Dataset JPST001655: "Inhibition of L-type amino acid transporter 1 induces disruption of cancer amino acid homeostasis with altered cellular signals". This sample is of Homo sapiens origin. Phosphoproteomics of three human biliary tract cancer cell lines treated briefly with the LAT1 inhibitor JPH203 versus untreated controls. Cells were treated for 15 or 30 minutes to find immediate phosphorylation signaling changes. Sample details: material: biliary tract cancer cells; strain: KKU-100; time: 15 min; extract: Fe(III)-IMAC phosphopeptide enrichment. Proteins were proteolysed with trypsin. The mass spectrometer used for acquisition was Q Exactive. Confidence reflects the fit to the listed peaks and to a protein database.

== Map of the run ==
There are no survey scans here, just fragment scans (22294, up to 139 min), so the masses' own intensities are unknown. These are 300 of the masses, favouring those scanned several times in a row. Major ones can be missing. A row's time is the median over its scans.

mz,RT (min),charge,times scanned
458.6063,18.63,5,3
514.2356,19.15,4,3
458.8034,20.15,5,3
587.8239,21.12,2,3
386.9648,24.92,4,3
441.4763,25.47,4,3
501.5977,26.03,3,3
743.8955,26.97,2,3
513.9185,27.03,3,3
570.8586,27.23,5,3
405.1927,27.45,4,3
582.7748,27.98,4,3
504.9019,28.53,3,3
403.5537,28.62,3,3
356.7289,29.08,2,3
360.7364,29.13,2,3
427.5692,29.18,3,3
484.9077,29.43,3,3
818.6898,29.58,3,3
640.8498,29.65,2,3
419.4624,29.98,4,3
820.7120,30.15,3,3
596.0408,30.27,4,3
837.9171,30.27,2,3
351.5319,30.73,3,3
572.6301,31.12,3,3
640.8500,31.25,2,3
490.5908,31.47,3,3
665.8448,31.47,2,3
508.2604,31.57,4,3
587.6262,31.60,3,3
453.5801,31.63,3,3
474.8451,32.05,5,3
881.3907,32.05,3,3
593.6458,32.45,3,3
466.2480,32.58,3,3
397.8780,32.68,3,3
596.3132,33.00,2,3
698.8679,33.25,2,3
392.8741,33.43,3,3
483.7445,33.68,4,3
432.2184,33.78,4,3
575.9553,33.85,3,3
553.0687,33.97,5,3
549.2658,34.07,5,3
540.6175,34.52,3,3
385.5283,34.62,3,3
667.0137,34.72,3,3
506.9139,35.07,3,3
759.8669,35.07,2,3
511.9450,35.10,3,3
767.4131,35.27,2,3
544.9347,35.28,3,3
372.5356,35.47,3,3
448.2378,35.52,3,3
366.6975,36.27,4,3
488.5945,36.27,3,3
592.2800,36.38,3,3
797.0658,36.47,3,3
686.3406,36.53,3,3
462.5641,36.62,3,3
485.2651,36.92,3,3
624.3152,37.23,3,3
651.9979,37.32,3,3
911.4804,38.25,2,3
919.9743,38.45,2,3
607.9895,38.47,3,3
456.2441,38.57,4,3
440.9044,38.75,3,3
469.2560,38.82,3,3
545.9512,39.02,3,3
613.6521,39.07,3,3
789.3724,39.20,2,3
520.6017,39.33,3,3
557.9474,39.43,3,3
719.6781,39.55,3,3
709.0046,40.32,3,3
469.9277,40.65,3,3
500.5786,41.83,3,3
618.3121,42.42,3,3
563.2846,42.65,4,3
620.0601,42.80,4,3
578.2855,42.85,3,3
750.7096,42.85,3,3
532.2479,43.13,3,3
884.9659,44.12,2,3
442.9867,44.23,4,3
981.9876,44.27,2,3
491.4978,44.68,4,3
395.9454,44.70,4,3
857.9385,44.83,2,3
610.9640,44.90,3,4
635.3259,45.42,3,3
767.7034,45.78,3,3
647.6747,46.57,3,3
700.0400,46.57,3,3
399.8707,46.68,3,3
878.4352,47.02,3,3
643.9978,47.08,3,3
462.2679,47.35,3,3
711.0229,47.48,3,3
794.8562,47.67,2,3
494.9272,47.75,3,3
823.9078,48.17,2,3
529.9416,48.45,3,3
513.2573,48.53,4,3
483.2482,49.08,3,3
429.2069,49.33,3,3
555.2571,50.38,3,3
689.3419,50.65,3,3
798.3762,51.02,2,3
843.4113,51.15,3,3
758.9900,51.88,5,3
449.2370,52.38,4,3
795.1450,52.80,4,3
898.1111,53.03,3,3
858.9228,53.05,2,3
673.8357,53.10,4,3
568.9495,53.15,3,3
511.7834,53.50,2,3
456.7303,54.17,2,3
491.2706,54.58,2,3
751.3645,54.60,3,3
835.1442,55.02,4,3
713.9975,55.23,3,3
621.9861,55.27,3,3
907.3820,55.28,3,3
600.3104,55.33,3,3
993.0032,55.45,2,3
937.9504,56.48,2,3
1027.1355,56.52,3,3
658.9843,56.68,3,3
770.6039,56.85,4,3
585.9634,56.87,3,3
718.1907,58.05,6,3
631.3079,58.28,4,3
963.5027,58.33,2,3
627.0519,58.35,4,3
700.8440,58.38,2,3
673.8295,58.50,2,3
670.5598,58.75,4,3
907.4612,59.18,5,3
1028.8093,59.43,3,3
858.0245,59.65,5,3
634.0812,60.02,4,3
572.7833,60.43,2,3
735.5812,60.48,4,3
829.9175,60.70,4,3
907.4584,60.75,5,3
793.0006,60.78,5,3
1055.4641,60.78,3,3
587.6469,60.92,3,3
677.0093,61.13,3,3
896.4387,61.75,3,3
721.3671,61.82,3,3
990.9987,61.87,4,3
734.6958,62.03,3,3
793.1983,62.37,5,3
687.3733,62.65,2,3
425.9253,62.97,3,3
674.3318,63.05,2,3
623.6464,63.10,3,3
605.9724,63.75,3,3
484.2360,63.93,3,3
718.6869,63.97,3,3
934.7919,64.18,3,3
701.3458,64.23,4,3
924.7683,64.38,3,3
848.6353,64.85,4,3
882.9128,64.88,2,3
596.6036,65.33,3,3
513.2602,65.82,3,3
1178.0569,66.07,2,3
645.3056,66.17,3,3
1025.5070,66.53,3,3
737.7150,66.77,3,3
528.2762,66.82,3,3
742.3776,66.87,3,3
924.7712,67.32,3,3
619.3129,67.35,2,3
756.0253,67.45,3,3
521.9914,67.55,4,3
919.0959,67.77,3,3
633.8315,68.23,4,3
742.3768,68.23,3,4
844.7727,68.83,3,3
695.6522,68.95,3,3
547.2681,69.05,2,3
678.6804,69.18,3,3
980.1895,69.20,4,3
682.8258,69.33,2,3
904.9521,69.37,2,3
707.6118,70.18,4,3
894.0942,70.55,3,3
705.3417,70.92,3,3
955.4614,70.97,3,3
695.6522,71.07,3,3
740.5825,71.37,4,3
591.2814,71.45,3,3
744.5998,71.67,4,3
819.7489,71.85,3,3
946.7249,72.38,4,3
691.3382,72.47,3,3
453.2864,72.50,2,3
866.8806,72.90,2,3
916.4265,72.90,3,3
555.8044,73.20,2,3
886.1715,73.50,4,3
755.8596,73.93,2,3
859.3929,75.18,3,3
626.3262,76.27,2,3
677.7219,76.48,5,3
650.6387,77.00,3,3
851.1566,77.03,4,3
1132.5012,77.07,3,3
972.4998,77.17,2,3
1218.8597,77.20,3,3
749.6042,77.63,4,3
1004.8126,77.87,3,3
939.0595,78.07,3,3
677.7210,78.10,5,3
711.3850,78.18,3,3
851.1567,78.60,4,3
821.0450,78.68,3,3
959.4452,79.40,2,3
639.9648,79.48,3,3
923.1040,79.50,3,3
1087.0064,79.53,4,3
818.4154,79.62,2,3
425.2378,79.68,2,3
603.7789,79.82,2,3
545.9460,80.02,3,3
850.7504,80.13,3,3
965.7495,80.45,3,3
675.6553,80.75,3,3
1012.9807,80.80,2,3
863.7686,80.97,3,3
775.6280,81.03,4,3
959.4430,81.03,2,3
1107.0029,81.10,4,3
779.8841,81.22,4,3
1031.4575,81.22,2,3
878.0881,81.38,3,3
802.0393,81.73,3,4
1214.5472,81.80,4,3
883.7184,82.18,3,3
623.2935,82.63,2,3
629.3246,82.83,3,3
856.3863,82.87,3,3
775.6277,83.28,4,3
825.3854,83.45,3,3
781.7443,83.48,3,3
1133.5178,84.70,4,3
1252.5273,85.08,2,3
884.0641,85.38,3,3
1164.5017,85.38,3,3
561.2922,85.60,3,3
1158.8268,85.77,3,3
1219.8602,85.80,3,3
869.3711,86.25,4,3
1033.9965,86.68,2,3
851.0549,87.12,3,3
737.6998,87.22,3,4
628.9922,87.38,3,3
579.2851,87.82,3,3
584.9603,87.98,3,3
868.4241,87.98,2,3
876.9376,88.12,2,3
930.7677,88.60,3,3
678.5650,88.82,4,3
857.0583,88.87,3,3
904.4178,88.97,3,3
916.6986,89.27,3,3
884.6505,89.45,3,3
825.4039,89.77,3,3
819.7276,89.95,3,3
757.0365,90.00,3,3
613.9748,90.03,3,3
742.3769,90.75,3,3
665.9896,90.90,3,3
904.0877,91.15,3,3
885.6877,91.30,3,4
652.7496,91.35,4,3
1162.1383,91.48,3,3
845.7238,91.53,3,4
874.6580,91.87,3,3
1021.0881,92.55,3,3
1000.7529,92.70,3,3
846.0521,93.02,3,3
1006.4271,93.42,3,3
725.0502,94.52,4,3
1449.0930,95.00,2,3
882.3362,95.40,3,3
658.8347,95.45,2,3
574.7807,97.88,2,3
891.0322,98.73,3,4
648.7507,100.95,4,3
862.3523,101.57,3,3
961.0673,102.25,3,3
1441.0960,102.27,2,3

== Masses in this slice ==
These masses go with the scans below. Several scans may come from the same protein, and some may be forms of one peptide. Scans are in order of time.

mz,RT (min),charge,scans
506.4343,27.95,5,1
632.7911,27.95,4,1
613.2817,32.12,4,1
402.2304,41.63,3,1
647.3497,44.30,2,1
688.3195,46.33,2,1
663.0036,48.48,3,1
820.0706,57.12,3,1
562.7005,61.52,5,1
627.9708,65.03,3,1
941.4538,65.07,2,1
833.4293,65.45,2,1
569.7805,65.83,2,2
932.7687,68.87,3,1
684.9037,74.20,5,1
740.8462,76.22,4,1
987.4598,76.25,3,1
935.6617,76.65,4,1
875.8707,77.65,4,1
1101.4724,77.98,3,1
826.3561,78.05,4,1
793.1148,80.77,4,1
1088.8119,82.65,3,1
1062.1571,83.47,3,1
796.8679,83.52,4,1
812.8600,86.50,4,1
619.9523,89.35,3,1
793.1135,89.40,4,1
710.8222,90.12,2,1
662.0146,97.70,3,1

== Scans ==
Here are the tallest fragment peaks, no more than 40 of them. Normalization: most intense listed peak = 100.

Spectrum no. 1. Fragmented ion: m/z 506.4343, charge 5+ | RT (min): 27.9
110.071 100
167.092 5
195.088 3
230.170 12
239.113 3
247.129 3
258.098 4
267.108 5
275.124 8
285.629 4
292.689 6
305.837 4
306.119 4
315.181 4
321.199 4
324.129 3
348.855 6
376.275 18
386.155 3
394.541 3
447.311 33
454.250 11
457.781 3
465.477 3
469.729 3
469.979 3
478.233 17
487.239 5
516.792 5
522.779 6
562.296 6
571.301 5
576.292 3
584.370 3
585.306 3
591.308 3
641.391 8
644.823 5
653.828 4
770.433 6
Sequence: [TMT6plex]-SS[Phospho]SRPC[Carbamidomethyl]S[Phospho]PVHHHEGHAK[TMT6plex]
Certainty: outside chance
Competing matches: [TMT6plex]-S[Phospho]SSRPC[Carbamidomethyl]S[Phospho]PVHHHEGHAK[TMT6plex] [outside chance]; [TMT6plex]-SSS[Phospho]RPC[Carbamidomethyl]S[Phospho]PVHHHEGHAK[TMT6plex] [outside chance]
Protein: Ubiquitin carboxyl-terminal hydrolase 20 (USP20, Q9Y2K6)
Marked peaks, taking the likeliest candidate:
110.071	H immonium
167.092	internal GH-CO
195.088	internal GH
230.170	cleaved tag
239.113	internal HE-CO
247.129	internal HH-CO
267.108	internal HE
275.124	internal HH
292.689	y3++
306.119	internal HEG-H2O
315.181	b4-H3PO4++
321.199	y4++
324.129	internal HEG
348.855	y7+++
376.275	y1
394.541	y8+++
447.311	y2
454.250	y6++
522.779	y7++
584.370	y3
591.308	y8++
641.391	y4
770.433	y5

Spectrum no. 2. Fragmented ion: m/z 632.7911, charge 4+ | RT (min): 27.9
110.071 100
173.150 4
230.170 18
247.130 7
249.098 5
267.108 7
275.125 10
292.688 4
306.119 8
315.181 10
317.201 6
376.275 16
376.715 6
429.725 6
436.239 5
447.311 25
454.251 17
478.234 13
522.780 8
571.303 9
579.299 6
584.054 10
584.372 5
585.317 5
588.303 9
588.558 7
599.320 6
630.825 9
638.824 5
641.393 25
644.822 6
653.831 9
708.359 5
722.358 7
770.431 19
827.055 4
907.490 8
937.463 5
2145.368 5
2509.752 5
Sequence: [TMT6plex]-SSS[Phospho]RPC[Carbamidomethyl]S[Phospho]PVHHHEGHAK[TMT6plex]
Certainty: uncertain
Competing matches: [TMT6plex]-SS[Phospho]SRPC[Carbamidomethyl]S[Phospho]PVHHHEGHAK[TMT6plex] [uncertain]
Protein: Ubiquitin carboxyl-terminal hydrolase 20 (USP20, Q9Y2K6)
Marked peaks, taking the likeliest candidate:
110.071	H immonium
230.170	cleaved tag
247.130	internal HH-CO
249.098	internal HE-H2O
267.108	internal HE
275.125	internal HH
292.688	y3++
315.181	b4-H3PO4++
317.201	b1
376.275	y1
376.715	y5-H2O++
447.311	y2
454.251	y6++
522.780	y7++
584.372	y3
641.393	y4
770.431	y5
907.490	y6

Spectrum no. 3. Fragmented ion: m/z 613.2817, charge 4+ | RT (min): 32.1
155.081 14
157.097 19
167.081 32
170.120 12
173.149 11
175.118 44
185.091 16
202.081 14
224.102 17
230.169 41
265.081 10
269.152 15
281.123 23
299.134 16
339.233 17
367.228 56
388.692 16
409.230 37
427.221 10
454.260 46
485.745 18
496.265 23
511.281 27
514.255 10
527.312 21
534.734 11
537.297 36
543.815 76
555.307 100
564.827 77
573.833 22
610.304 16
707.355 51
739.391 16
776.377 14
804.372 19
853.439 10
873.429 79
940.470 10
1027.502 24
Sequence: [TMT6plex]-HSTPSNSSNPSGPPS[Phospho]PNSPHR
Certainty: secure
Protein: Serine/threonine-protein kinase MRCK beta (CDC42BPB, Q9Y5S2)
Marked peaks:
155.081	internal GP
157.097	internal PS-CO
167.081	internal PS-H2O
175.118	y1
185.091	internal PS
202.081	internal SN
230.169	cleaved tag
269.152	b3-H2O++
281.123	internal PSN-H2O
299.134	internal PSN
339.233	a1
367.228	b1
388.692	y7-H3PO4++
409.230	y3
427.221	b6++
454.260	b2
485.745	y9-H3PO4++
496.265	y4
514.255	b8++
527.312	a3
534.734	y9++
537.297	b3-H2O
555.307	b3
610.304	y5
707.355	y6
739.391	b5
776.377	y7-H3PO4
853.439	b6
873.429	y8-H3PO4
940.470	b7
1027.502	b8

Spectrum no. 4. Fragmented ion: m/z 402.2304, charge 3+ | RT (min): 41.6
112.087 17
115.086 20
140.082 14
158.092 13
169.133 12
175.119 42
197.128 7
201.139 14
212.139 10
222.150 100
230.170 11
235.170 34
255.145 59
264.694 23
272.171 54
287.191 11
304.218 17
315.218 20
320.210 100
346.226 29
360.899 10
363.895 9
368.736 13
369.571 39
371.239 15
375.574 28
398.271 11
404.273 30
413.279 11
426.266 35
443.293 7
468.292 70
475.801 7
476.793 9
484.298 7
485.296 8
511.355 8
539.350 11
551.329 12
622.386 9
Sequence: [TMT6plex]-GRIT[Phospho]PVPR
Certainty: secure
Protein: KAT8 regulatory NSL complex subunit 2 (KANSL2, Q9H9L4)
Marked peaks:
112.087	R-NH3 immonium
158.092	y1-NH3
169.133	internal PV-CO
175.119	y1
197.128	internal PV
222.150	b2++
230.170	cleaved tag
255.145	y2-NH3
272.171	y2
287.191	b1
320.210	b4-H3PO4++
368.736	b5-H3PO4++
369.571	precursor-H3PO4+++
371.239	y3
426.266	b2-NH3
443.293	b2
468.292	y4
539.350	b3-NH3
551.329	y5-H3PO4

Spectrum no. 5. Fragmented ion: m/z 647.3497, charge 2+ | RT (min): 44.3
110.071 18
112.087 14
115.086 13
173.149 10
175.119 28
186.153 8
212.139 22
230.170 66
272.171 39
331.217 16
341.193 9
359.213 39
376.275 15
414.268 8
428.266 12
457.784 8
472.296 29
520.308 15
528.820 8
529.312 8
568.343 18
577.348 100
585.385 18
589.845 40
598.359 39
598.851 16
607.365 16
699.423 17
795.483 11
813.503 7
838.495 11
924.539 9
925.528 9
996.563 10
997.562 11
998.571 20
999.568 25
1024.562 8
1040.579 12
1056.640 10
Sequence: [TMT6plex]-EILNRS[Phospho]PR
Certainty: secure
Protein: Calnexin (CANX, P27824)
Marked peaks:
112.087	R-NH3 immonium
175.119	y1
230.170	cleaved tag
272.171	y2
331.217	a1
341.193	y3-H3PO4
359.213	b1
428.266	b5++
472.296	b2
585.385	b3
598.359	precursor-H3PO4++
699.423	b4
838.495	b5-NH3
924.539	b6-H3PO4

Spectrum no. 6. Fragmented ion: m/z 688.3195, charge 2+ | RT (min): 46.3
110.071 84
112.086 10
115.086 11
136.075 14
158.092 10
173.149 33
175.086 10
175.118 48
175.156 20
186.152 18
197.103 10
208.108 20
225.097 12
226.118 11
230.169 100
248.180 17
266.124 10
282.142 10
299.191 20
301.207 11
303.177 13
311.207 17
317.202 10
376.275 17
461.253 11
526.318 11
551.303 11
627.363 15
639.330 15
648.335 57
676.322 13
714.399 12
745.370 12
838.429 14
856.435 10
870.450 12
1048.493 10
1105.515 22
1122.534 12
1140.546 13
Sequence: [TMT6plex]-SAYAFS[Phospho]HQR
Certainty: probable
Competing matches: [TMT6plex]-S[Phospho]AYAFSHQR [outside chance]
Protein: Phospholipid-transporting ATPase IC (ATP8B1, O43520)
Marked peaks, taking the likeliest candidate:
110.071	H immonium
112.086	R-NH3 immonium
136.075	Y immonium
158.092	y1-NH3
175.118	y1
230.169	cleaved tag
303.177	y2
317.202	b1
551.303	b3
639.330	precursor-H3PO4++
838.429	b6-H3PO4

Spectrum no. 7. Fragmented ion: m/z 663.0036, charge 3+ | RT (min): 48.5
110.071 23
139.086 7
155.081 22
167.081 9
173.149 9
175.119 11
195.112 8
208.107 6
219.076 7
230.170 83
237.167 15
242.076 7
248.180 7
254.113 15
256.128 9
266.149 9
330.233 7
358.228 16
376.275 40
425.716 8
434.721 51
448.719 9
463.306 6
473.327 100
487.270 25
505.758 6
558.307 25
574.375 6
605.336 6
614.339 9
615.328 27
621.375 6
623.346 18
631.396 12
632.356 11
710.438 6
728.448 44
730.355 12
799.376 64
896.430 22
Sequence: [TMT6plex]-QEAGDS[Phospho]PPPAPGTPK[TMT6plex]
Certainty: secure
Protein: Transcription initiation factor TFIID subunit 6 (TAF6, P49848)
Marked peaks:
155.081	internal PG
195.112	internal PP
230.170	cleaved tag
237.167	y2++
256.128	internal PGT
266.149	internal PPA
330.233	a1
358.228	b1
376.275	y1
473.327	y2
487.270	b2
558.307	b3
574.375	y3
615.328	b4
631.396	y4
710.438	y5-H2O
728.448	y5
730.355	b5
799.376	b6-H3PO4
896.430	b7-H3PO4

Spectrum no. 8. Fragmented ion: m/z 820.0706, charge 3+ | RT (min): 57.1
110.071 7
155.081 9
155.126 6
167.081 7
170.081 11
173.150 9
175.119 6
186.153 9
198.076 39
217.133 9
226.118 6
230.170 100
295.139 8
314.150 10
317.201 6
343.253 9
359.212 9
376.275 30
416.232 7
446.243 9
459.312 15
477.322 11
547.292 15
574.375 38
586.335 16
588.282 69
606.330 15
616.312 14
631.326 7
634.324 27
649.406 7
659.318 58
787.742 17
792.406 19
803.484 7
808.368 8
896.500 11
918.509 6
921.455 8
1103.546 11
Sequence: [TMT6plex]-ETC[Carbamidomethyl]STLAES[Phospho]PRNGLQEK[TMT6plex]
Certainty: probable
Protein: Enhancer of mRNA-decapping protein 4 (EDC4, Q6P2E9)
Marked peaks:
230.170	cleaved tag
359.212	b1
376.275	y1
803.484	y5
808.368	b5
921.455	b6

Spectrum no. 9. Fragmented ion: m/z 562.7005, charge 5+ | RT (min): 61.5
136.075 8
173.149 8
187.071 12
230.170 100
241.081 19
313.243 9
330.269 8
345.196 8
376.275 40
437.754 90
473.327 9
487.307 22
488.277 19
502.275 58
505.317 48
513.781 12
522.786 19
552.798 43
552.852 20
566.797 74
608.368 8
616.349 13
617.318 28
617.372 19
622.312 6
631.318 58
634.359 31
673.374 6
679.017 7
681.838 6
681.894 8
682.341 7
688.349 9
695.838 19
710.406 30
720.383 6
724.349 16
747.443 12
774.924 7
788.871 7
Sequence: [TMT6plex]-DK[TMT6plex]GDEEEEGEEK[TMT6plex]LEEK[TMT6plex]
Certainty: secure
Protein: Calnexin (CANX, P27824)
Marked peaks:
187.071	internal EG
230.170	cleaved tag
345.196	b1
376.275	y1
437.754	b4++
487.307	y2-H2O
502.275	b5++
505.317	y2
552.852	y5++
566.797	b6++
608.368	y6-H2O++
616.349	y3-H2O
617.372	y6++
622.312	b7-H2O++
631.318	b7++
634.359	y3
673.374	internal GEEK[TMT6plex]
681.894	y7++
688.349	b12+++
695.838	b8++
710.406	y8++
724.349	b9++
747.443	y4
774.924	y9++
788.871	b10++

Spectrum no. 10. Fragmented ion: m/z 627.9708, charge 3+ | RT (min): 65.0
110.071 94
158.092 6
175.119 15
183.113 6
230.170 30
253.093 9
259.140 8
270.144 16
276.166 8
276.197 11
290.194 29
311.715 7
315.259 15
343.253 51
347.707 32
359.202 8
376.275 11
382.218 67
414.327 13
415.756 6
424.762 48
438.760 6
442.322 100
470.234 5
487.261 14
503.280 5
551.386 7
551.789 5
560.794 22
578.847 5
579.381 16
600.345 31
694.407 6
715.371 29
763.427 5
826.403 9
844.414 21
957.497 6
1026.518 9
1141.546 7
Sequence: [TMT6plex]-LVHDS[Phospho]LEDLQM[Oxidation]TR
Certainty: secure
Protein: Polyamine-transporting ATPase 13A3 (ATP13A3, Q9H7F0)
Marked peaks:
110.071	H immonium
158.092	y1-NH3
175.119	y1
230.170	cleaved tag
253.093	internal HD
259.140	y2-NH3
276.166	y2
290.194	b3++
315.259	a1
343.253	b1
347.707	b4++
359.202	y3-CH4SO
382.218	b5-H3PO4++
414.327	a2
438.760	b6-H3PO4++
442.322	b2
487.261	y4-CH4SO
503.280	b7-H3PO4++
551.386	a3
560.794	b8-H3PO4++
579.381	b3
600.345	y5-CH4SO
694.407	b4
715.371	y6-CH4SO
763.427	b5-H3PO4
844.414	y7-CH4SO
957.497	y8-CH4SO

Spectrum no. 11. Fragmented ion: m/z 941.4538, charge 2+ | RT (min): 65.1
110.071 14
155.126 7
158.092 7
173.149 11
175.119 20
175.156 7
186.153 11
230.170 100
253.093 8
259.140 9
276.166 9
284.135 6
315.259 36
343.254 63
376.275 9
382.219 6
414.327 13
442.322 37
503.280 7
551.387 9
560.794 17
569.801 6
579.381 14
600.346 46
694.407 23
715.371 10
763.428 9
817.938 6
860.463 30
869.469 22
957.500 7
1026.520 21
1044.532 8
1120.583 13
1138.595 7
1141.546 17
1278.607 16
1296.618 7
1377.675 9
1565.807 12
Same neutral mass as scan 10, at another charge and at about the same time. Recurring here: scan 10's b1, b2, b3, b4, y1 and y2.
Sequence: [TMT6plex]-LVHDS[Phospho]LEDLQM[Oxidation]TR
Certainty: secure
Protein: Polyamine-transporting ATPase 13A3 (ATP13A3, Q9H7F0)
Marked peaks:
110.071	H immonium
158.092	y1-NH3
175.119	y1
230.170	cleaved tag
253.093	internal HD
259.140	y2-NH3
276.166	y2
315.259	a1
343.254	b1
414.327	a2
442.322	b2
503.280	b7-H3PO4++
551.387	a3
560.794	b8-H3PO4++
579.381	b3
600.346	y5-CH4SO
694.407	b4
715.371	y6-CH4SO
763.428	b5-H3PO4
957.500	y8-CH4SO
1120.583	b8-H3PO4

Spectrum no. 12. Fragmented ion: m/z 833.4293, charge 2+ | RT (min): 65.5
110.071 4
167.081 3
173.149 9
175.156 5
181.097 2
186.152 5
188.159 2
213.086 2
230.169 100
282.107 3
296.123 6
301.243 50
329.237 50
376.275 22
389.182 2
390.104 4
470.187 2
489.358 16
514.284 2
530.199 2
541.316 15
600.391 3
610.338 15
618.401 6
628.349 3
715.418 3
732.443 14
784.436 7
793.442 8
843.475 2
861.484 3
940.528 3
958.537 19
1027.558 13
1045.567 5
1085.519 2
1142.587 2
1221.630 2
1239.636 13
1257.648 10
Sequence: [TMT6plex]-VPDS[Phospho]PENELK[TMT6plex]
Certainty: secure
Protein: InaD-like protein (PATJ, Q8NI35)
Marked peaks:
213.086	internal PD
230.169	cleaved tag
301.243	a1
329.237	b1
376.275	y1
470.187	internal PENE
489.358	y2
514.284	y7-H3PO4++
541.316	b3
600.391	y3-H2O
610.338	b4-H3PO4
618.401	y3
715.418	y4-NH3
732.443	y4
784.436	precursor-H3PO4++
843.475	y5-H2O
861.484	y5
940.528	y6-H2O
958.537	y6
1027.558	y7-H3PO4
1142.587	y8-H3PO4
1239.636	y9-H3PO4

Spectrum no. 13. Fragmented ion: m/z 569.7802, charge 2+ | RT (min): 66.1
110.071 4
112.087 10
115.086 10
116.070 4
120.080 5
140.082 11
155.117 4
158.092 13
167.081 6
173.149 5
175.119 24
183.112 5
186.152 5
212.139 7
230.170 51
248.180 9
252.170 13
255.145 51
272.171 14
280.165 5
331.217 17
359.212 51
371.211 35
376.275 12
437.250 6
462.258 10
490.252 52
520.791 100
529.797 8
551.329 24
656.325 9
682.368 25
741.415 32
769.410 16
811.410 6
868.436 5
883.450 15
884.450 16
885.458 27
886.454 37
Sequence: [TMT6plex]-EMPS[Phospho]LPR
Certainty: secure
Protein: Phospholipase D1 (PLD1, Q13393) (or a close relative)
Marked peaks:
112.087	R-NH3 immonium
158.092	y1-NH3
175.119	y1
230.170	cleaved tag
255.145	y2-NH3
272.171	y2
331.217	a1
359.212	b1
462.258	a2
490.252	b2
520.791	precursor-H3PO4++
551.329	y5-H3PO4
656.325	b4-H3PO4
682.368	y6-H3PO4
769.410	b5-H3PO4

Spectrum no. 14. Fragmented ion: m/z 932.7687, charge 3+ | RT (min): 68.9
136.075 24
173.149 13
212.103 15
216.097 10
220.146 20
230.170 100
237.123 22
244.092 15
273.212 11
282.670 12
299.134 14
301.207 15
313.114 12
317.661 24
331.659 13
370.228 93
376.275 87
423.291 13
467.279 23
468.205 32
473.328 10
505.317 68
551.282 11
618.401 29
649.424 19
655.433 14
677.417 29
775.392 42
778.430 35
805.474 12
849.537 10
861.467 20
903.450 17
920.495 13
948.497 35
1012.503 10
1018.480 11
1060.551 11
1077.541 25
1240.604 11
Sequence: [TMT6plex]-AS[Phospho]PPLQDSASQTYESM[Oxidation]C[Carbamidomethyl]LEK[TMT6plex]
Certainty: secure
Protein: Transcription regulator protein BACH1 (BACH1, O14867)
Marked peaks:
136.075	Y immonium
216.097	internal SQ
230.170	cleaved tag
244.092	internal QD
273.212	a1
301.207	b1
370.228	b2-H3PO4
376.275	y1
467.279	b3-H3PO4
468.205	b2
505.317	y2
551.282	internal PPLQD
618.401	y3
677.417	b5-H3PO4
775.392	b5
778.430	y4
805.474	b6-H3PO4
861.467	y5-CH4SO
903.450	b6
920.495	b7-H3PO4
948.497	y6-CH4SO
1012.503	y6
1018.480	b7
1077.541	y7-CH4SO
1240.604	y8-CH4SO

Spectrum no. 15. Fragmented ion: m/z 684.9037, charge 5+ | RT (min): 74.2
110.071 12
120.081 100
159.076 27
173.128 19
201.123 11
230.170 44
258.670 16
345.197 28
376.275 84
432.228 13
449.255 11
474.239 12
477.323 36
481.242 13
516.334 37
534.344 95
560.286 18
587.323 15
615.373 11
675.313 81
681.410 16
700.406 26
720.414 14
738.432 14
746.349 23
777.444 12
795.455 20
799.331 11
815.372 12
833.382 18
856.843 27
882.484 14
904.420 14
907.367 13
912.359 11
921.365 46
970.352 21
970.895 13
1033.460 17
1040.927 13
Sequence: [TMT6plex]-DSQDASAEQS[Phospho]DHDDEVASLASASGGFGTK[TMT6plex]
Certainty: probable
Protein: Enhancer of mRNA-decapping protein 4 (EDC4, Q6P2E9)
Marked peaks:
110.071	H immonium
120.081	F immonium
159.076	internal AS
173.128	internal SL-CO
201.123	internal SL
230.170	cleaved tag
258.670	y3-H2O++
345.197	b1
376.275	y1
432.228	b2
477.323	y2
516.334	y3-H2O
534.344	y3
560.286	b3
675.313	b4
681.410	y4
738.432	y5
746.349	b5
777.444	y6-H2O
795.455	y6
799.331	b13-H3PO4++
815.372	b6-H2O
833.382	b6
856.843	b14-H3PO4++
882.484	y7
904.420	b7
921.365	b15-H3PO4++
970.352	b15++
970.895	b16-H3PO4++
1033.460	b8

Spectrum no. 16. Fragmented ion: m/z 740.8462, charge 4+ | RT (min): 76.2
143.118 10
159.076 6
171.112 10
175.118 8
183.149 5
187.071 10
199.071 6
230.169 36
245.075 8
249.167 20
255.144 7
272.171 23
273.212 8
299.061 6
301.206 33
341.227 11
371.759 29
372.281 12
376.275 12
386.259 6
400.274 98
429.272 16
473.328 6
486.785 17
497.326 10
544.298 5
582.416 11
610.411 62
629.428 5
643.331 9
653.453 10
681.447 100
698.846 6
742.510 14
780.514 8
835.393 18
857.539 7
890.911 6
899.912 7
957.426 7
Sequence: [TMT6plex]-AVPIAVADEGES[Phospho]ES[Phospho]EDDDLK[TMT6plex]PR
Certainty: secure
Protein: Ubiquitin carboxyl-terminal hydrolase 20 (USP20, Q9Y2K6)
Marked peaks:
143.118	internal AV-CO
159.076	internal AD-CO
171.112	internal AV
175.118	y1
187.071	internal AD
230.169	cleaved tag
245.075	internal DE
255.144	y2-NH3
272.171	y2
273.212	a1
301.206	b1
371.759	y4++
372.281	a2
400.274	b2
429.272	y5++
486.785	y6++
497.326	b3
544.298	y7++
582.416	a4
610.411	b4
629.428	y3
643.331	y9-H3PO4++
653.453	a5
681.447	b5
742.510	y4
780.514	b6
857.539	y5

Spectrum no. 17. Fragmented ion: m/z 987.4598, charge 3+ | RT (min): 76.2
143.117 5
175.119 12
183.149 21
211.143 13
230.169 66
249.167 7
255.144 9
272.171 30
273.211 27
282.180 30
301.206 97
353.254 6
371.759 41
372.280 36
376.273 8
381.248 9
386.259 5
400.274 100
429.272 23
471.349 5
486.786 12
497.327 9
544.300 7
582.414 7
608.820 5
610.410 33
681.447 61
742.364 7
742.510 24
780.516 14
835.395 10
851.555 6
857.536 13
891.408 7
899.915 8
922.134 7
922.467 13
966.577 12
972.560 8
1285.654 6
Same neutral mass as scan 16, in a different charge state and at about the same time. Shared peaks include that scan's y1, y2, y4, y4++, y5, y5++, y6++ and y7++.
Sequence: [TMT6plex]-AVPIAVADEGES[Phospho]ES[Phospho]EDDDLK[TMT6plex]PR
Certainty: secure
Protein: Ubiquitin carboxyl-terminal hydrolase 20 (USP20, Q9Y2K6)
Marked peaks:
175.119	y1
183.149	internal PI-CO
211.143	internal PI
230.169	cleaved tag
255.144	y2-NH3
272.171	y2
273.211	a1
282.180	internal PIA
301.206	b1
371.759	y4++
372.280	a2
381.248	internal VPIA
400.274	b2
429.272	y5++
471.349	internal LK[TMT6plex]
486.786	y6++
497.327	b3
544.300	y7++
582.414	a4
608.820	y8++
610.410	b4
681.447	b5
742.510	y4
780.516	b6
851.555	b7
857.536	y5
966.577	b8
972.560	y6
1285.654	y9-H3PO4

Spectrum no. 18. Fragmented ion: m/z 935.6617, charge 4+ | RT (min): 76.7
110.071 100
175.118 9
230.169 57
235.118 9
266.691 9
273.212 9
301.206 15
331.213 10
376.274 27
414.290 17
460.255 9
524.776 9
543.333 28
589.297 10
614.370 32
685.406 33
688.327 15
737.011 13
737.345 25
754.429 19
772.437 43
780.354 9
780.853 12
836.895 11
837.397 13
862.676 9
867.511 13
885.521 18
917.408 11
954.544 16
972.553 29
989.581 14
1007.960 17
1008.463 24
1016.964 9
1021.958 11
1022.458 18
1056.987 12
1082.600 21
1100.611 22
Sequence: [TMT6plex]-ALEAASLSQHPPS[Phospho]LC[Carbamidomethyl]IS[Phospho]DS[Phospho]EEEEEERK[TMT6plex]
Certainty: probable
Protein: Ribosomal RNA-processing protein 8 (RRP8, O43159)
Marked peaks:
110.071	H immonium
230.169	cleaved tag
235.118	internal HP
266.691	y2++
273.212	a1
301.206	b1
331.213	y3++
376.274	y1
414.290	b2
460.255	y5++
524.776	y6++
543.333	b3
589.297	y7++
614.370	b4
685.406	b5
688.327	y9-H3PO4++
754.429	b6-H2O
772.437	b6
867.511	b7-H2O
885.521	b7
954.544	b8-H2O
972.553	b8
1082.600	b9-H2O
1100.611	b9

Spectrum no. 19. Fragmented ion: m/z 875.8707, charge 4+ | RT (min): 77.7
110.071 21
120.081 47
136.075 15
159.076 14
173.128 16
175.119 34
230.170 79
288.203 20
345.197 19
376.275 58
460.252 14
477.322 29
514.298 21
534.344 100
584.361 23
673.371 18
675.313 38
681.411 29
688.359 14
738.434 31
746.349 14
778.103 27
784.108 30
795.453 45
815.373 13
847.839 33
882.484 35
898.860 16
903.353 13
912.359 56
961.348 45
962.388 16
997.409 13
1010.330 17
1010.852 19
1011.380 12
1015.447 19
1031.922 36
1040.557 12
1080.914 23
Against scan 15, the neutral mass is about 79.97 Da heavier. The peaks in common include scan 15's b5, y1, y2, y3, y4, y5, y6 and y7. Moved by the same mass, divided by the ion's charge: that scan's b15++ to 1010.330.
Sequence: [TMT6plex]-DSQDAS[Phospho]AEQS[Phospho]DHDDEVASLASASGGFGTK[TMT6plex]
Certainty: probable
Protein: Enhancer of mRNA-decapping protein 4 (EDC4, Q6P2E9)
Marked peaks:
110.071	H immonium
120.081	F immonium
159.076	internal AS
230.170	cleaved tag
345.197	b1
376.275	y1
477.322	y2
534.344	y3
675.313	b4
681.411	y4
738.434	y5
746.349	b5
795.453	y6
815.373	b6-H3PO4
882.484	y7
961.348	b15-H3PO4++
1010.330	b15++
1015.447	b8-H3PO4
1040.557	y9

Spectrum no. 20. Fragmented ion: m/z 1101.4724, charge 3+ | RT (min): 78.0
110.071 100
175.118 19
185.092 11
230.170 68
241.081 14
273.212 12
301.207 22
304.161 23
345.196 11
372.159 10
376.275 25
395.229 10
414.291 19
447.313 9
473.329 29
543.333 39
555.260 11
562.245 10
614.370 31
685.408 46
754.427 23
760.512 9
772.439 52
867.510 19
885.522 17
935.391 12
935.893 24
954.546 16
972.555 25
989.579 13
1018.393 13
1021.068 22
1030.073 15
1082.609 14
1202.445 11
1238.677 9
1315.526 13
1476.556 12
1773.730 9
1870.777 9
Sequence: [TMT6plex]-ALEAASLSQHPPS[Phospho]LC[Carbamidomethyl]ISDS[Phospho]EEEEEER
Certainty: uncertain
Competing matches: [TMT6plex]-ALEAASLSQHPPSLC[Carbamidomethyl]IS[Phospho]DS[Phospho]EEEEEER [outside chance]; [TMT6plex]-ALEAASLS[Phospho]QHPPSLC[Carbamidomethyl]ISDS[Phospho]EEEEEER [outside chance]
Protein: Ribosomal RNA-processing protein 8 (RRP8, O43159)
Marked peaks, taking the likeliest candidate:
110.071	H immonium
175.118	y1
230.170	cleaved tag
273.212	a1
301.207	b1
304.161	y2
414.291	b2
543.333	b3
562.245	y4
614.370	b4
685.408	b5
754.427	b6-H2O
772.439	b6
867.510	b7-H2O
885.522	b7
954.546	b8-H2O
972.555	b8
1018.393	y8-H3PO4
1082.609	b9-H2O

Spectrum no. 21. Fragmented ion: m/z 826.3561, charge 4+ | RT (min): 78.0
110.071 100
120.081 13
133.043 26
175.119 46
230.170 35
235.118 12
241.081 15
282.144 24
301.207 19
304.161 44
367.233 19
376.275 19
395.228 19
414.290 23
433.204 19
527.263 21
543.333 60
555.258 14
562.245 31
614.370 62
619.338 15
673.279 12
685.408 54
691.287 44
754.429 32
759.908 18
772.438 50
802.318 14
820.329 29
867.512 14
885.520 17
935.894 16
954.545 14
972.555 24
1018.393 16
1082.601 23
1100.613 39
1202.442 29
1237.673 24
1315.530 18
Relative to scan 18, this peptide measures about 437.22 Da lighter. Recurring here: that scan's b2, b3, b4, b5, b6, b7, b8 and b9.
Sequence: [TMT6plex]-ALEAASLSQHPPSLC[Carbamidomethyl]IS[Phospho]DS[Phospho]EEEEEER
Certainty: probable
Competing matches: [TMT6plex]-ALEAASLSQHPPS[Phospho]LC[Carbamidomethyl]ISDS[Phospho]EEEEEER [outside chance]
Protein: Ribosomal RNA-processing protein 8 (RRP8, O43159)
Marked peaks, taking the likeliest candidate:
110.071	H immonium
133.043	C(cam) immonium
175.119	y1
230.170	cleaved tag
235.118	internal HP
282.144	internal PPS
301.207	b1
304.161	y2
395.228	internal PPSL
414.290	b2
433.204	y3
543.333	b3
555.258	internal PPSLC[Carbamidomethyl]
562.245	y4
614.370	b4
619.338	b10++
673.279	y5-H2O
685.408	b5
691.287	y5
754.429	b6-H2O
759.908	b13++
772.438	b6
802.318	y6-H2O
820.329	y6
867.512	b7-H2O
885.520	b7
954.545	b8-H2O
972.555	b8
1018.393	y8-H3PO4
1082.601	b9-H2O
1100.613	b9
1237.673	b10

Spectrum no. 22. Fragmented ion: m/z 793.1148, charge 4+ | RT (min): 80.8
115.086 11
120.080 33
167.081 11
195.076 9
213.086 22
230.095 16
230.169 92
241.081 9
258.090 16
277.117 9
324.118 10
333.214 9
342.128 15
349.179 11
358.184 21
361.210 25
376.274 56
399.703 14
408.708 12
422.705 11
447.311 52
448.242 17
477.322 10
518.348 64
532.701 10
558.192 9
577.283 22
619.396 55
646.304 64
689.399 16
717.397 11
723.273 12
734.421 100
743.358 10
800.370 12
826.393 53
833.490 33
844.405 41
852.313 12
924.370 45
Sequence: [TMT6plex]-MSESPT[Phospho]PC[Carbamidomethyl]SGSSFEETEALVN[Deamidated]TAAK[TMT6plex]
Certainty: probable
Protein: Transforming acidic coiled-coil-containing protein 2 (TACC2, O95359)
Marked peaks:
120.080	F immonium
230.095	internal PC[Carbamidomethyl]-CO
230.169	cleaved tag
258.090	internal PC[Carbamidomethyl]
277.117	internal FE
333.214	a1
361.210	b1
376.274	y1
447.311	y2
448.242	b2
518.348	y3
577.283	b3
619.396	y4
646.304	b4-H2O
717.397	y5-NH3
734.421	y5
743.358	b5-H2O
833.490	y6
844.405	b6-H3PO4
924.370	b6-H2O

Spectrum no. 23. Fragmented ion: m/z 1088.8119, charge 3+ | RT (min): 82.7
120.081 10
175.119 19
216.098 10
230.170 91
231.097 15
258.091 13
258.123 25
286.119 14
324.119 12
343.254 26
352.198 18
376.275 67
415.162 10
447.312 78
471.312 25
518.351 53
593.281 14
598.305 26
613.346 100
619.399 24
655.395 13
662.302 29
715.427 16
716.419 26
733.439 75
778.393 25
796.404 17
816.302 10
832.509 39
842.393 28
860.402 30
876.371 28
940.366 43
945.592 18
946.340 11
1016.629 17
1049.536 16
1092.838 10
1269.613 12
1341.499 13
Sequence: [TMT6plex]-M[Oxidation]SES[Phospho]PTPC[Carbamidomethyl]S[Phospho]GSSFEETEALVNTAAK[TMT6plex]
Certainty: uncertain
Competing matches: [TMT6plex]-M[Oxidation]SES[Phospho]PT[Phospho]PC[Carbamidomethyl]SGSSFEETEALVNTAAK[TMT6plex] [outside chance]; [TMT6plex]-M[Oxidation]SES[Phospho]PTPC[Carbamidomethyl]SGSS[Phospho]FEETEALVNTAAK[TMT6plex] [outside chance]; [TMT6plex]-M[Oxidation]SES[Phospho]PTPC[Carbamidomethyl]SGS[Phospho]SFEETEALVNTAAK[TMT6plex] [outside chance]
Protein: Transforming acidic coiled-coil-containing protein 2 (TACC2, O95359)
Marked peaks, taking the likeliest candidate:
120.081	F immonium
216.098	internal NT
230.170	cleaved tag
231.097	internal ET
258.091	internal PC[Carbamidomethyl]
376.275	y1
447.312	y2
518.351	y3
593.281	b3
619.399	y4
662.302	b4-H3PO4
715.427	y5-H2O
716.419	y5-NH3
733.439	y5
832.509	y6
860.402	b6-H3PO4
940.366	b6-H2O
945.592	y7
1016.629	y8
1341.499	b10-H3PO4

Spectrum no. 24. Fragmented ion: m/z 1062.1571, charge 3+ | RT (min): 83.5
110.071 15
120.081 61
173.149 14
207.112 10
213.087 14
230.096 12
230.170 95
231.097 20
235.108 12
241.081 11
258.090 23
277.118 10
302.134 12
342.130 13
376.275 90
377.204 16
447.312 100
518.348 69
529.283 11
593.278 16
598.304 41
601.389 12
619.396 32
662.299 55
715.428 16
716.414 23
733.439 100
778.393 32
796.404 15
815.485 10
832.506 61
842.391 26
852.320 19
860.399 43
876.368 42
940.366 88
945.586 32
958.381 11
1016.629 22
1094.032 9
Relative to scan 22, the neutral mass is about 15.02 Da heavier. Recurring here: that scan's y1, y2, y3 and y4.
Sequence: [TMT6plex]-M[Oxidation]SES[Phospho]PTPC[Carbamidomethyl]SGSSFEETEALVNTAAK[TMT6plex]
Certainty: secure
Protein: Transforming acidic coiled-coil-containing protein 2 (TACC2, O95359)
Marked peaks:
120.081	F immonium
207.112	internal SF-CO
213.087	internal ET-H2O
230.096	internal PC[Carbamidomethyl]-CO
230.170	cleaved tag
231.097	internal ET
235.108	internal SF
258.090	internal PC[Carbamidomethyl]
277.118	internal FE
302.134	internal TEA
376.275	y1
377.204	b1
447.312	y2
518.348	y3
529.283	b3-CH4SO
593.278	b3
601.389	y4-H2O
619.396	y4
662.299	b4-H3PO4
715.428	y5-H2O
716.414	y5-NH3
733.439	y5
815.485	y6-NH3
832.506	y6
860.399	b6-H3PO4
940.366	b6-H2O
945.586	y7
958.381	b6
1016.629	y8

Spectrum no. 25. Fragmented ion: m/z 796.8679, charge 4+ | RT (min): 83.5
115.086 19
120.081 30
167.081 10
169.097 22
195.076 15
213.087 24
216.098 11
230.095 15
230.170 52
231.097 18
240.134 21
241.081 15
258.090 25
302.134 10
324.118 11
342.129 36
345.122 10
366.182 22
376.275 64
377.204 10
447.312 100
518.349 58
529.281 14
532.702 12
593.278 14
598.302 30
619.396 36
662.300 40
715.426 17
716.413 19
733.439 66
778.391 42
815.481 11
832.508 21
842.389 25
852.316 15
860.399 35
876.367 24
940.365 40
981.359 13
The same neutral mass as scan 24, in a different charge state and at about the same time. Shared peaks include that scan's b1, b3, y1, y2, y3, y4, y5 and y6.
Sequence: [TMT6plex]-M[Oxidation]SES[Phospho]PTPC[Carbamidomethyl]SGSSFEETEALVNTAAK[TMT6plex]
Certainty: probable
Protein: Transforming acidic coiled-coil-containing protein 2 (TACC2, O95359)
Marked peaks:
120.081	F immonium
213.087	internal ET-H2O
216.098	internal NT
230.095	internal PC[Carbamidomethyl]-CO
230.170	cleaved tag
231.097	internal ET
258.090	internal PC[Carbamidomethyl]
302.134	internal TEA
345.122	internal PC[Carbamidomethyl]S
376.275	y1
377.204	b1
447.312	y2
518.349	y3
529.281	b3-CH4SO
593.278	b3
619.396	y4
662.300	b4-H3PO4
715.426	y5-H2O
716.413	y5-NH3
733.439	y5
815.481	y6-NH3
832.508	y6
860.399	b6-H3PO4
940.365	b6-H2O

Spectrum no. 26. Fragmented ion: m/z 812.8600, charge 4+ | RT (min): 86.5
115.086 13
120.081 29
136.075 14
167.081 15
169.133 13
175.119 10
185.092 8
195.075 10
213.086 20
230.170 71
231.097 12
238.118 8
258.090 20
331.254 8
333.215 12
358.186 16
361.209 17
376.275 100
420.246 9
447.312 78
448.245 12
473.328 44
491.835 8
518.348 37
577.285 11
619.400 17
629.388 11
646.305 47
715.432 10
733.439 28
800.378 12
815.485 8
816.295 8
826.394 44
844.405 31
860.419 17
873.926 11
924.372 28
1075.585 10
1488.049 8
Sequence: [TMT6plex]-MSES[Phospho]PTPC[Carbamidomethyl]S[Phospho]GSSFEETEALVNTAAK[TMT6plex]
Certainty: outside chance
Competing matches: [TMT6plex]-MSES[Phospho]PTPC[Carbamidomethyl]SGS[Phospho]SFEETEALVNTAAK[TMT6plex] [outside chance]; [TMT6plex]-MSES[Phospho]PTPC[Carbamidomethyl]SGSS[Phospho]FEETEALVNTAAK[TMT6plex] [outside chance]; [TMT6plex]-MSES[Phospho]PTPC[Carbamidomethyl]SGSSFEET[Phospho]EALVNTAAK[TMT6plex] [outside chance]
Protein: Transforming acidic coiled-coil-containing protein 2 (TACC2, O95359), if the peptide is right
Marked peaks, taking the likeliest candidate:
120.081	F immonium
213.086	internal ET-H2O
230.170	cleaved tag
231.097	internal ET
258.090	internal PC[Carbamidomethyl]
333.215	a1
361.209	b1
376.275	y1
420.246	a2
447.312	y2
448.245	b2
518.348	y3
577.285	b3
619.400	y4
646.305	b4-H3PO4
715.432	y5-H2O
733.439	y5
815.485	y6-NH3
844.405	b6-H3PO4
924.372	b6-H2O

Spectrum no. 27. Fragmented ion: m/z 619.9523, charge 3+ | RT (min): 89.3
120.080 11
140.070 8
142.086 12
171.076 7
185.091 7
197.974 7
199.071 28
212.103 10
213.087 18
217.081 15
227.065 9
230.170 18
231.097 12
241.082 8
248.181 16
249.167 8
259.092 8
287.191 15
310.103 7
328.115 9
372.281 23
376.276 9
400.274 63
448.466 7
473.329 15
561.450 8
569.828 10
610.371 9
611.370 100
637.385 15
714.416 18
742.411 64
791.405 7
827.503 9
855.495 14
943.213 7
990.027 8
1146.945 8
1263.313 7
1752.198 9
Sequence: [TMT6plex]-GIPNMLLS[Phospho]EEETES
Certainty: uncertain
Competing matches: [TMT6plex]-GIPNMLLSEEET[Phospho]ES [outside chance]; [TMT6plex]-GIPNMLLSEEETES[Phospho] [outside chance]
Protein: Multifunctional methyltransferase subunit TRM112-like protein (TRMT112, Q9UI30)
Marked peaks, taking the likeliest candidate:
212.103	internal PN
213.087	internal ET-H2O
217.081	y2-H2O
230.170	cleaved tag
231.097	internal ET
241.082	internal EE-H2O
259.092	internal EE
287.191	b1
372.281	a2
400.274	b2
611.370	b4
714.416	a5
742.411	b5
827.503	a6
855.495	b6

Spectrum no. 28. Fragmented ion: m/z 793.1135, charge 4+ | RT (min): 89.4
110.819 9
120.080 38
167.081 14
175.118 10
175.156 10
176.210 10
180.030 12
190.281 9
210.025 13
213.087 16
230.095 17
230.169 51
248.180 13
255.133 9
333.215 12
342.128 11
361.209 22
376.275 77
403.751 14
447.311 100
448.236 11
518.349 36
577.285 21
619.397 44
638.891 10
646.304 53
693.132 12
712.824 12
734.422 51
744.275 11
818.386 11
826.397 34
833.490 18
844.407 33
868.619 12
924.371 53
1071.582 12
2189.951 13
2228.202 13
The same precursor as scan 22, but 9 min later. A modification may sit on another residue here, which would move the fragments between the two sites. Shared peaks include that scan's b1, b3, y1, y2, y3, y4, y5 and y6.
Sequence: [TMT6plex]-MSES[Phospho]PTPC[Carbamidomethyl]SGSSFEETEALVN[Deamidated]TAAK[TMT6plex]
Certainty: probable
Protein: Transforming acidic coiled-coil-containing protein 2 (TACC2, O95359)
Marked peaks:
120.080	F immonium
230.169	cleaved tag
333.215	a1
361.209	b1
376.275	y1
447.311	y2
518.349	y3
577.285	b3
619.397	y4
646.304	b4-H3PO4
734.422	y5
744.275	b4
833.490	y6
844.407	b6-H3PO4
924.371	b6-H2O

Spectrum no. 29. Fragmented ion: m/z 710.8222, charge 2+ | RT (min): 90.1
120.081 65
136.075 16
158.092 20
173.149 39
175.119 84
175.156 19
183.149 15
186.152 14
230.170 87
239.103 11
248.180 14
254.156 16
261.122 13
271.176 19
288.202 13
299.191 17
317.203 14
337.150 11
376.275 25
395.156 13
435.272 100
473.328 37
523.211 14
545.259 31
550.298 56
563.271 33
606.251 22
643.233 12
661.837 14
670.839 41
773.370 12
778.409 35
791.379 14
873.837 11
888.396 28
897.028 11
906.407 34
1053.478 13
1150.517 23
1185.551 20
Sequence: [TMT6plex]-S[Phospho]MDIDDFIR
Certainty: secure
Protein: Dimethyladenosine transferase (DIMT1, Q9UNQ2)
Marked peaks:
120.081	F immonium
158.092	y1-NH3
175.119	y1
230.170	cleaved tag
271.176	y2-NH3
288.202	y2
435.272	y3
545.259	b3-H3PO4
550.298	y4
643.233	b3
661.837	precursor-H3PO4++
773.370	b5-H3PO4
778.409	y6
888.396	b6-H3PO4

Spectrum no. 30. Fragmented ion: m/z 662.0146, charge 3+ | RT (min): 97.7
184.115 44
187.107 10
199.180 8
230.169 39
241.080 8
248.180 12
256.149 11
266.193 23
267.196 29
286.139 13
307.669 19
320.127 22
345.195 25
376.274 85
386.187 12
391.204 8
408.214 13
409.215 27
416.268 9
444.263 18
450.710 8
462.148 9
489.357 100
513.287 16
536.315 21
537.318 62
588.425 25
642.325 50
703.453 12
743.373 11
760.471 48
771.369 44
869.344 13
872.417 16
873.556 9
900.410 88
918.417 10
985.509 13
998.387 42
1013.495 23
Sequence: [TMT6plex]-DVS[Phospho]EEELLGDVLK[TMT6plex]
Certainty: secure
Protein: Eukaryotic translation initiation factor 3 subunit B (EIF3B, P55884)
Marked peaks:
230.169	cleaved tag
286.139	internal LGD
345.195	b1
376.274	y1
416.268	a2
444.263	b2
489.357	y2
513.287	b3-H3PO4
588.425	y3
642.325	b4-H3PO4
703.453	y4
760.471	y5
771.369	b5-H3PO4
869.344	b5
873.556	y6
900.410	b6-H3PO4
998.387	b6
1013.495	b7-H3PO4

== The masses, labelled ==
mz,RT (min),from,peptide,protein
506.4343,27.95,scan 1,[TMT6plex]-SS[Phospho]SRPC[Carbamidomethyl]S[Phospho]PVHHHEGHAK[TMT6plex] (site uncertain),USP20
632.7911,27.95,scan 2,[TMT6plex]-SSS[Phospho]RPC[Carbamidomethyl]S[Phospho]PVHHHEGHAK[TMT6plex] (site uncertain),USP20
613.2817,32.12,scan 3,[TMT6plex]-HSTPSNSSNPSGPPS[Phospho]PNSPHR,CDC42BPB
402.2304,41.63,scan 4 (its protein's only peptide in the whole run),[TMT6plex]-GRIT[Phospho]PVPR,KANSL2 (rests on one peptide)
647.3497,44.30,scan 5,[TMT6plex]-EILNRS[Phospho]PR,CANX
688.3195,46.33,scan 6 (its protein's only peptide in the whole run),[TMT6plex]-SAYAFS[Phospho]HQR (site uncertain),ATP8B1 (rests on one peptide)
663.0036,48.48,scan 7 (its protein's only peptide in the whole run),[TMT6plex]-QEAGDS[Phospho]PPPAPGTPK[TMT6plex],TAF6 (rests on one peptide)
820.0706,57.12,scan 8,[TMT6plex]-ETC[Carbamidomethyl]STLAES[Phospho]PRNGLQEK[TMT6plex],EDC4
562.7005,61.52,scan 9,[TMT6plex]-DK[TMT6plex]GDEEEEGEEK[TMT6plex]LEEK[TMT6plex],CANX
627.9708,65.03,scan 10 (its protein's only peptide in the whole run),[TMT6plex]-LVHDS[Phospho]LEDLQM[Oxidation]TR,ATP13A3 (rests on one peptide)
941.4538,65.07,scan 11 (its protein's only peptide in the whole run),[TMT6plex]-LVHDS[Phospho]LEDLQM[Oxidation]TR,ATP13A3 (rests on one peptide)
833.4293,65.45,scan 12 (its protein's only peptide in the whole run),[TMT6plex]-VPDS[Phospho]PENELK[TMT6plex],PATJ (rests on one peptide)
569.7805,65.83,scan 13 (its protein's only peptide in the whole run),[TMT6plex]-EMPS[Phospho]LPR,PLD1 (or a close relative) (rests on one peptide)
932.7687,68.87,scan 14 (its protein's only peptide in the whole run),[TMT6plex]-AS[Phospho]PPLQDSASQTYESM[Oxidation]C[Carbamidomethyl]LEK[TMT6plex],BACH1 (rests on one peptide)
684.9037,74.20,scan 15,[TMT6plex]-DSQDASAEQS[Phospho]DHDDEVASLASASGGFGTK[TMT6plex],EDC4
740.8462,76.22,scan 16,[TMT6plex]-AVPIAVADEGES[Phospho]ES[Phospho]EDDDLK[TMT6plex]PR,USP20
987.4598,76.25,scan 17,[TMT6plex]-AVPIAVADEGES[Phospho]ES[Phospho]EDDDLK[TMT6plex]PR,USP20
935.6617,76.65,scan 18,[TMT6plex]-ALEAASLSQHPPS[Phospho]LC[Carbamidomethyl]IS[Phospho]DS[Phospho]EEEEEERK[TMT6plex],RRP8
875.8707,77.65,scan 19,[TMT6plex]-DSQDAS[Phospho]AEQS[Phospho]DHDDEVASLASASGGFGTK[TMT6plex],EDC4
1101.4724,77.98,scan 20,[TMT6plex]-ALEAASLSQHPPS[Phospho]LC[Carbamidomethyl]ISDS[Phospho]EEEEEER (site uncertain),RRP8
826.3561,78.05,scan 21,[TMT6plex]-ALEAASLSQHPPSLC[Carbamidomethyl]IS[Phospho]DS[Phospho]EEEEEER (site uncertain),RRP8
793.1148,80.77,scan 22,[TMT6plex]-MSESPT[Phospho]PC[Carbamidomethyl]SGSSFEETEALVN[Deamidated]TAAK[TMT6plex],TACC2
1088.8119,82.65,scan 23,[TMT6plex]-M[Oxidation]SES[Phospho]PTPC[Carbamidomethyl]S[Phospho]GSSFEETEALVNTAAK[TMT6plex] (site uncertain),TACC2
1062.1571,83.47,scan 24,[TMT6plex]-M[Oxidation]SES[Phospho]PTPC[Carbamidomethyl]SGSSFEETEALVNTAAK[TMT6plex],TACC2
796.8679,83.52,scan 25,[TMT6plex]-M[Oxidation]SES[Phospho]PTPC[Carbamidomethyl]SGSSFEETEALVNTAAK[TMT6plex],TACC2
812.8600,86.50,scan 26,[TMT6plex]-MSES[Phospho]PTPC[Carbamidomethyl]S[Phospho]GSSFEETEALVNTAAK[TMT6plex] (only a guess),"TACC2, if the peptide is right"
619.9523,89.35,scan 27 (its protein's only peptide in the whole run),[TMT6plex]-GIPNMLLS[Phospho]EEETES (site uncertain),TRMT112 (rests on one peptide)
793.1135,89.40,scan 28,[TMT6plex]-MSES[Phospho]PTPC[Carbamidomethyl]SGSSFEETEALVN[Deamidated]TAAK[TMT6plex],TACC2
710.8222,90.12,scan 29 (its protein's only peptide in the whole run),[TMT6plex]-S[Phospho]MDIDDFIR,DIMT1 (rests on one peptide)
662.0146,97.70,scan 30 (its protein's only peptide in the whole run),[TMT6plex]-DVS[Phospho]EEELLGDVLK[TMT6plex],EIF3B (rests on one peptide)

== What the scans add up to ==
- Scans 1, 2, 16 and 17: 2 peptides of Ubiquitin carboxyl-terminal hydrolase 20 (USP20, Q9Y2K6). These scans cover residues 121-142 and 388-404 of its 914 residues.
- Scans 5 and 9: 2 peptides of Calnexin (CANX, P27824). These scans cover residues 536-551 and 578-585 of its 592 residues.
- Scans 8, 15 and 19: 2 peptides of Enhancer of mRNA-decapping protein 4 (EDC4, Q6P2E9). These scans cover residues 836-852 and 870-898 of its 1401 residues.
- Scans 18, 20 and 21: 2 peptides of Ribosomal RNA-processing protein 8 (RRP8, O43159). These scans cover residues 46-72 of its 456 residues.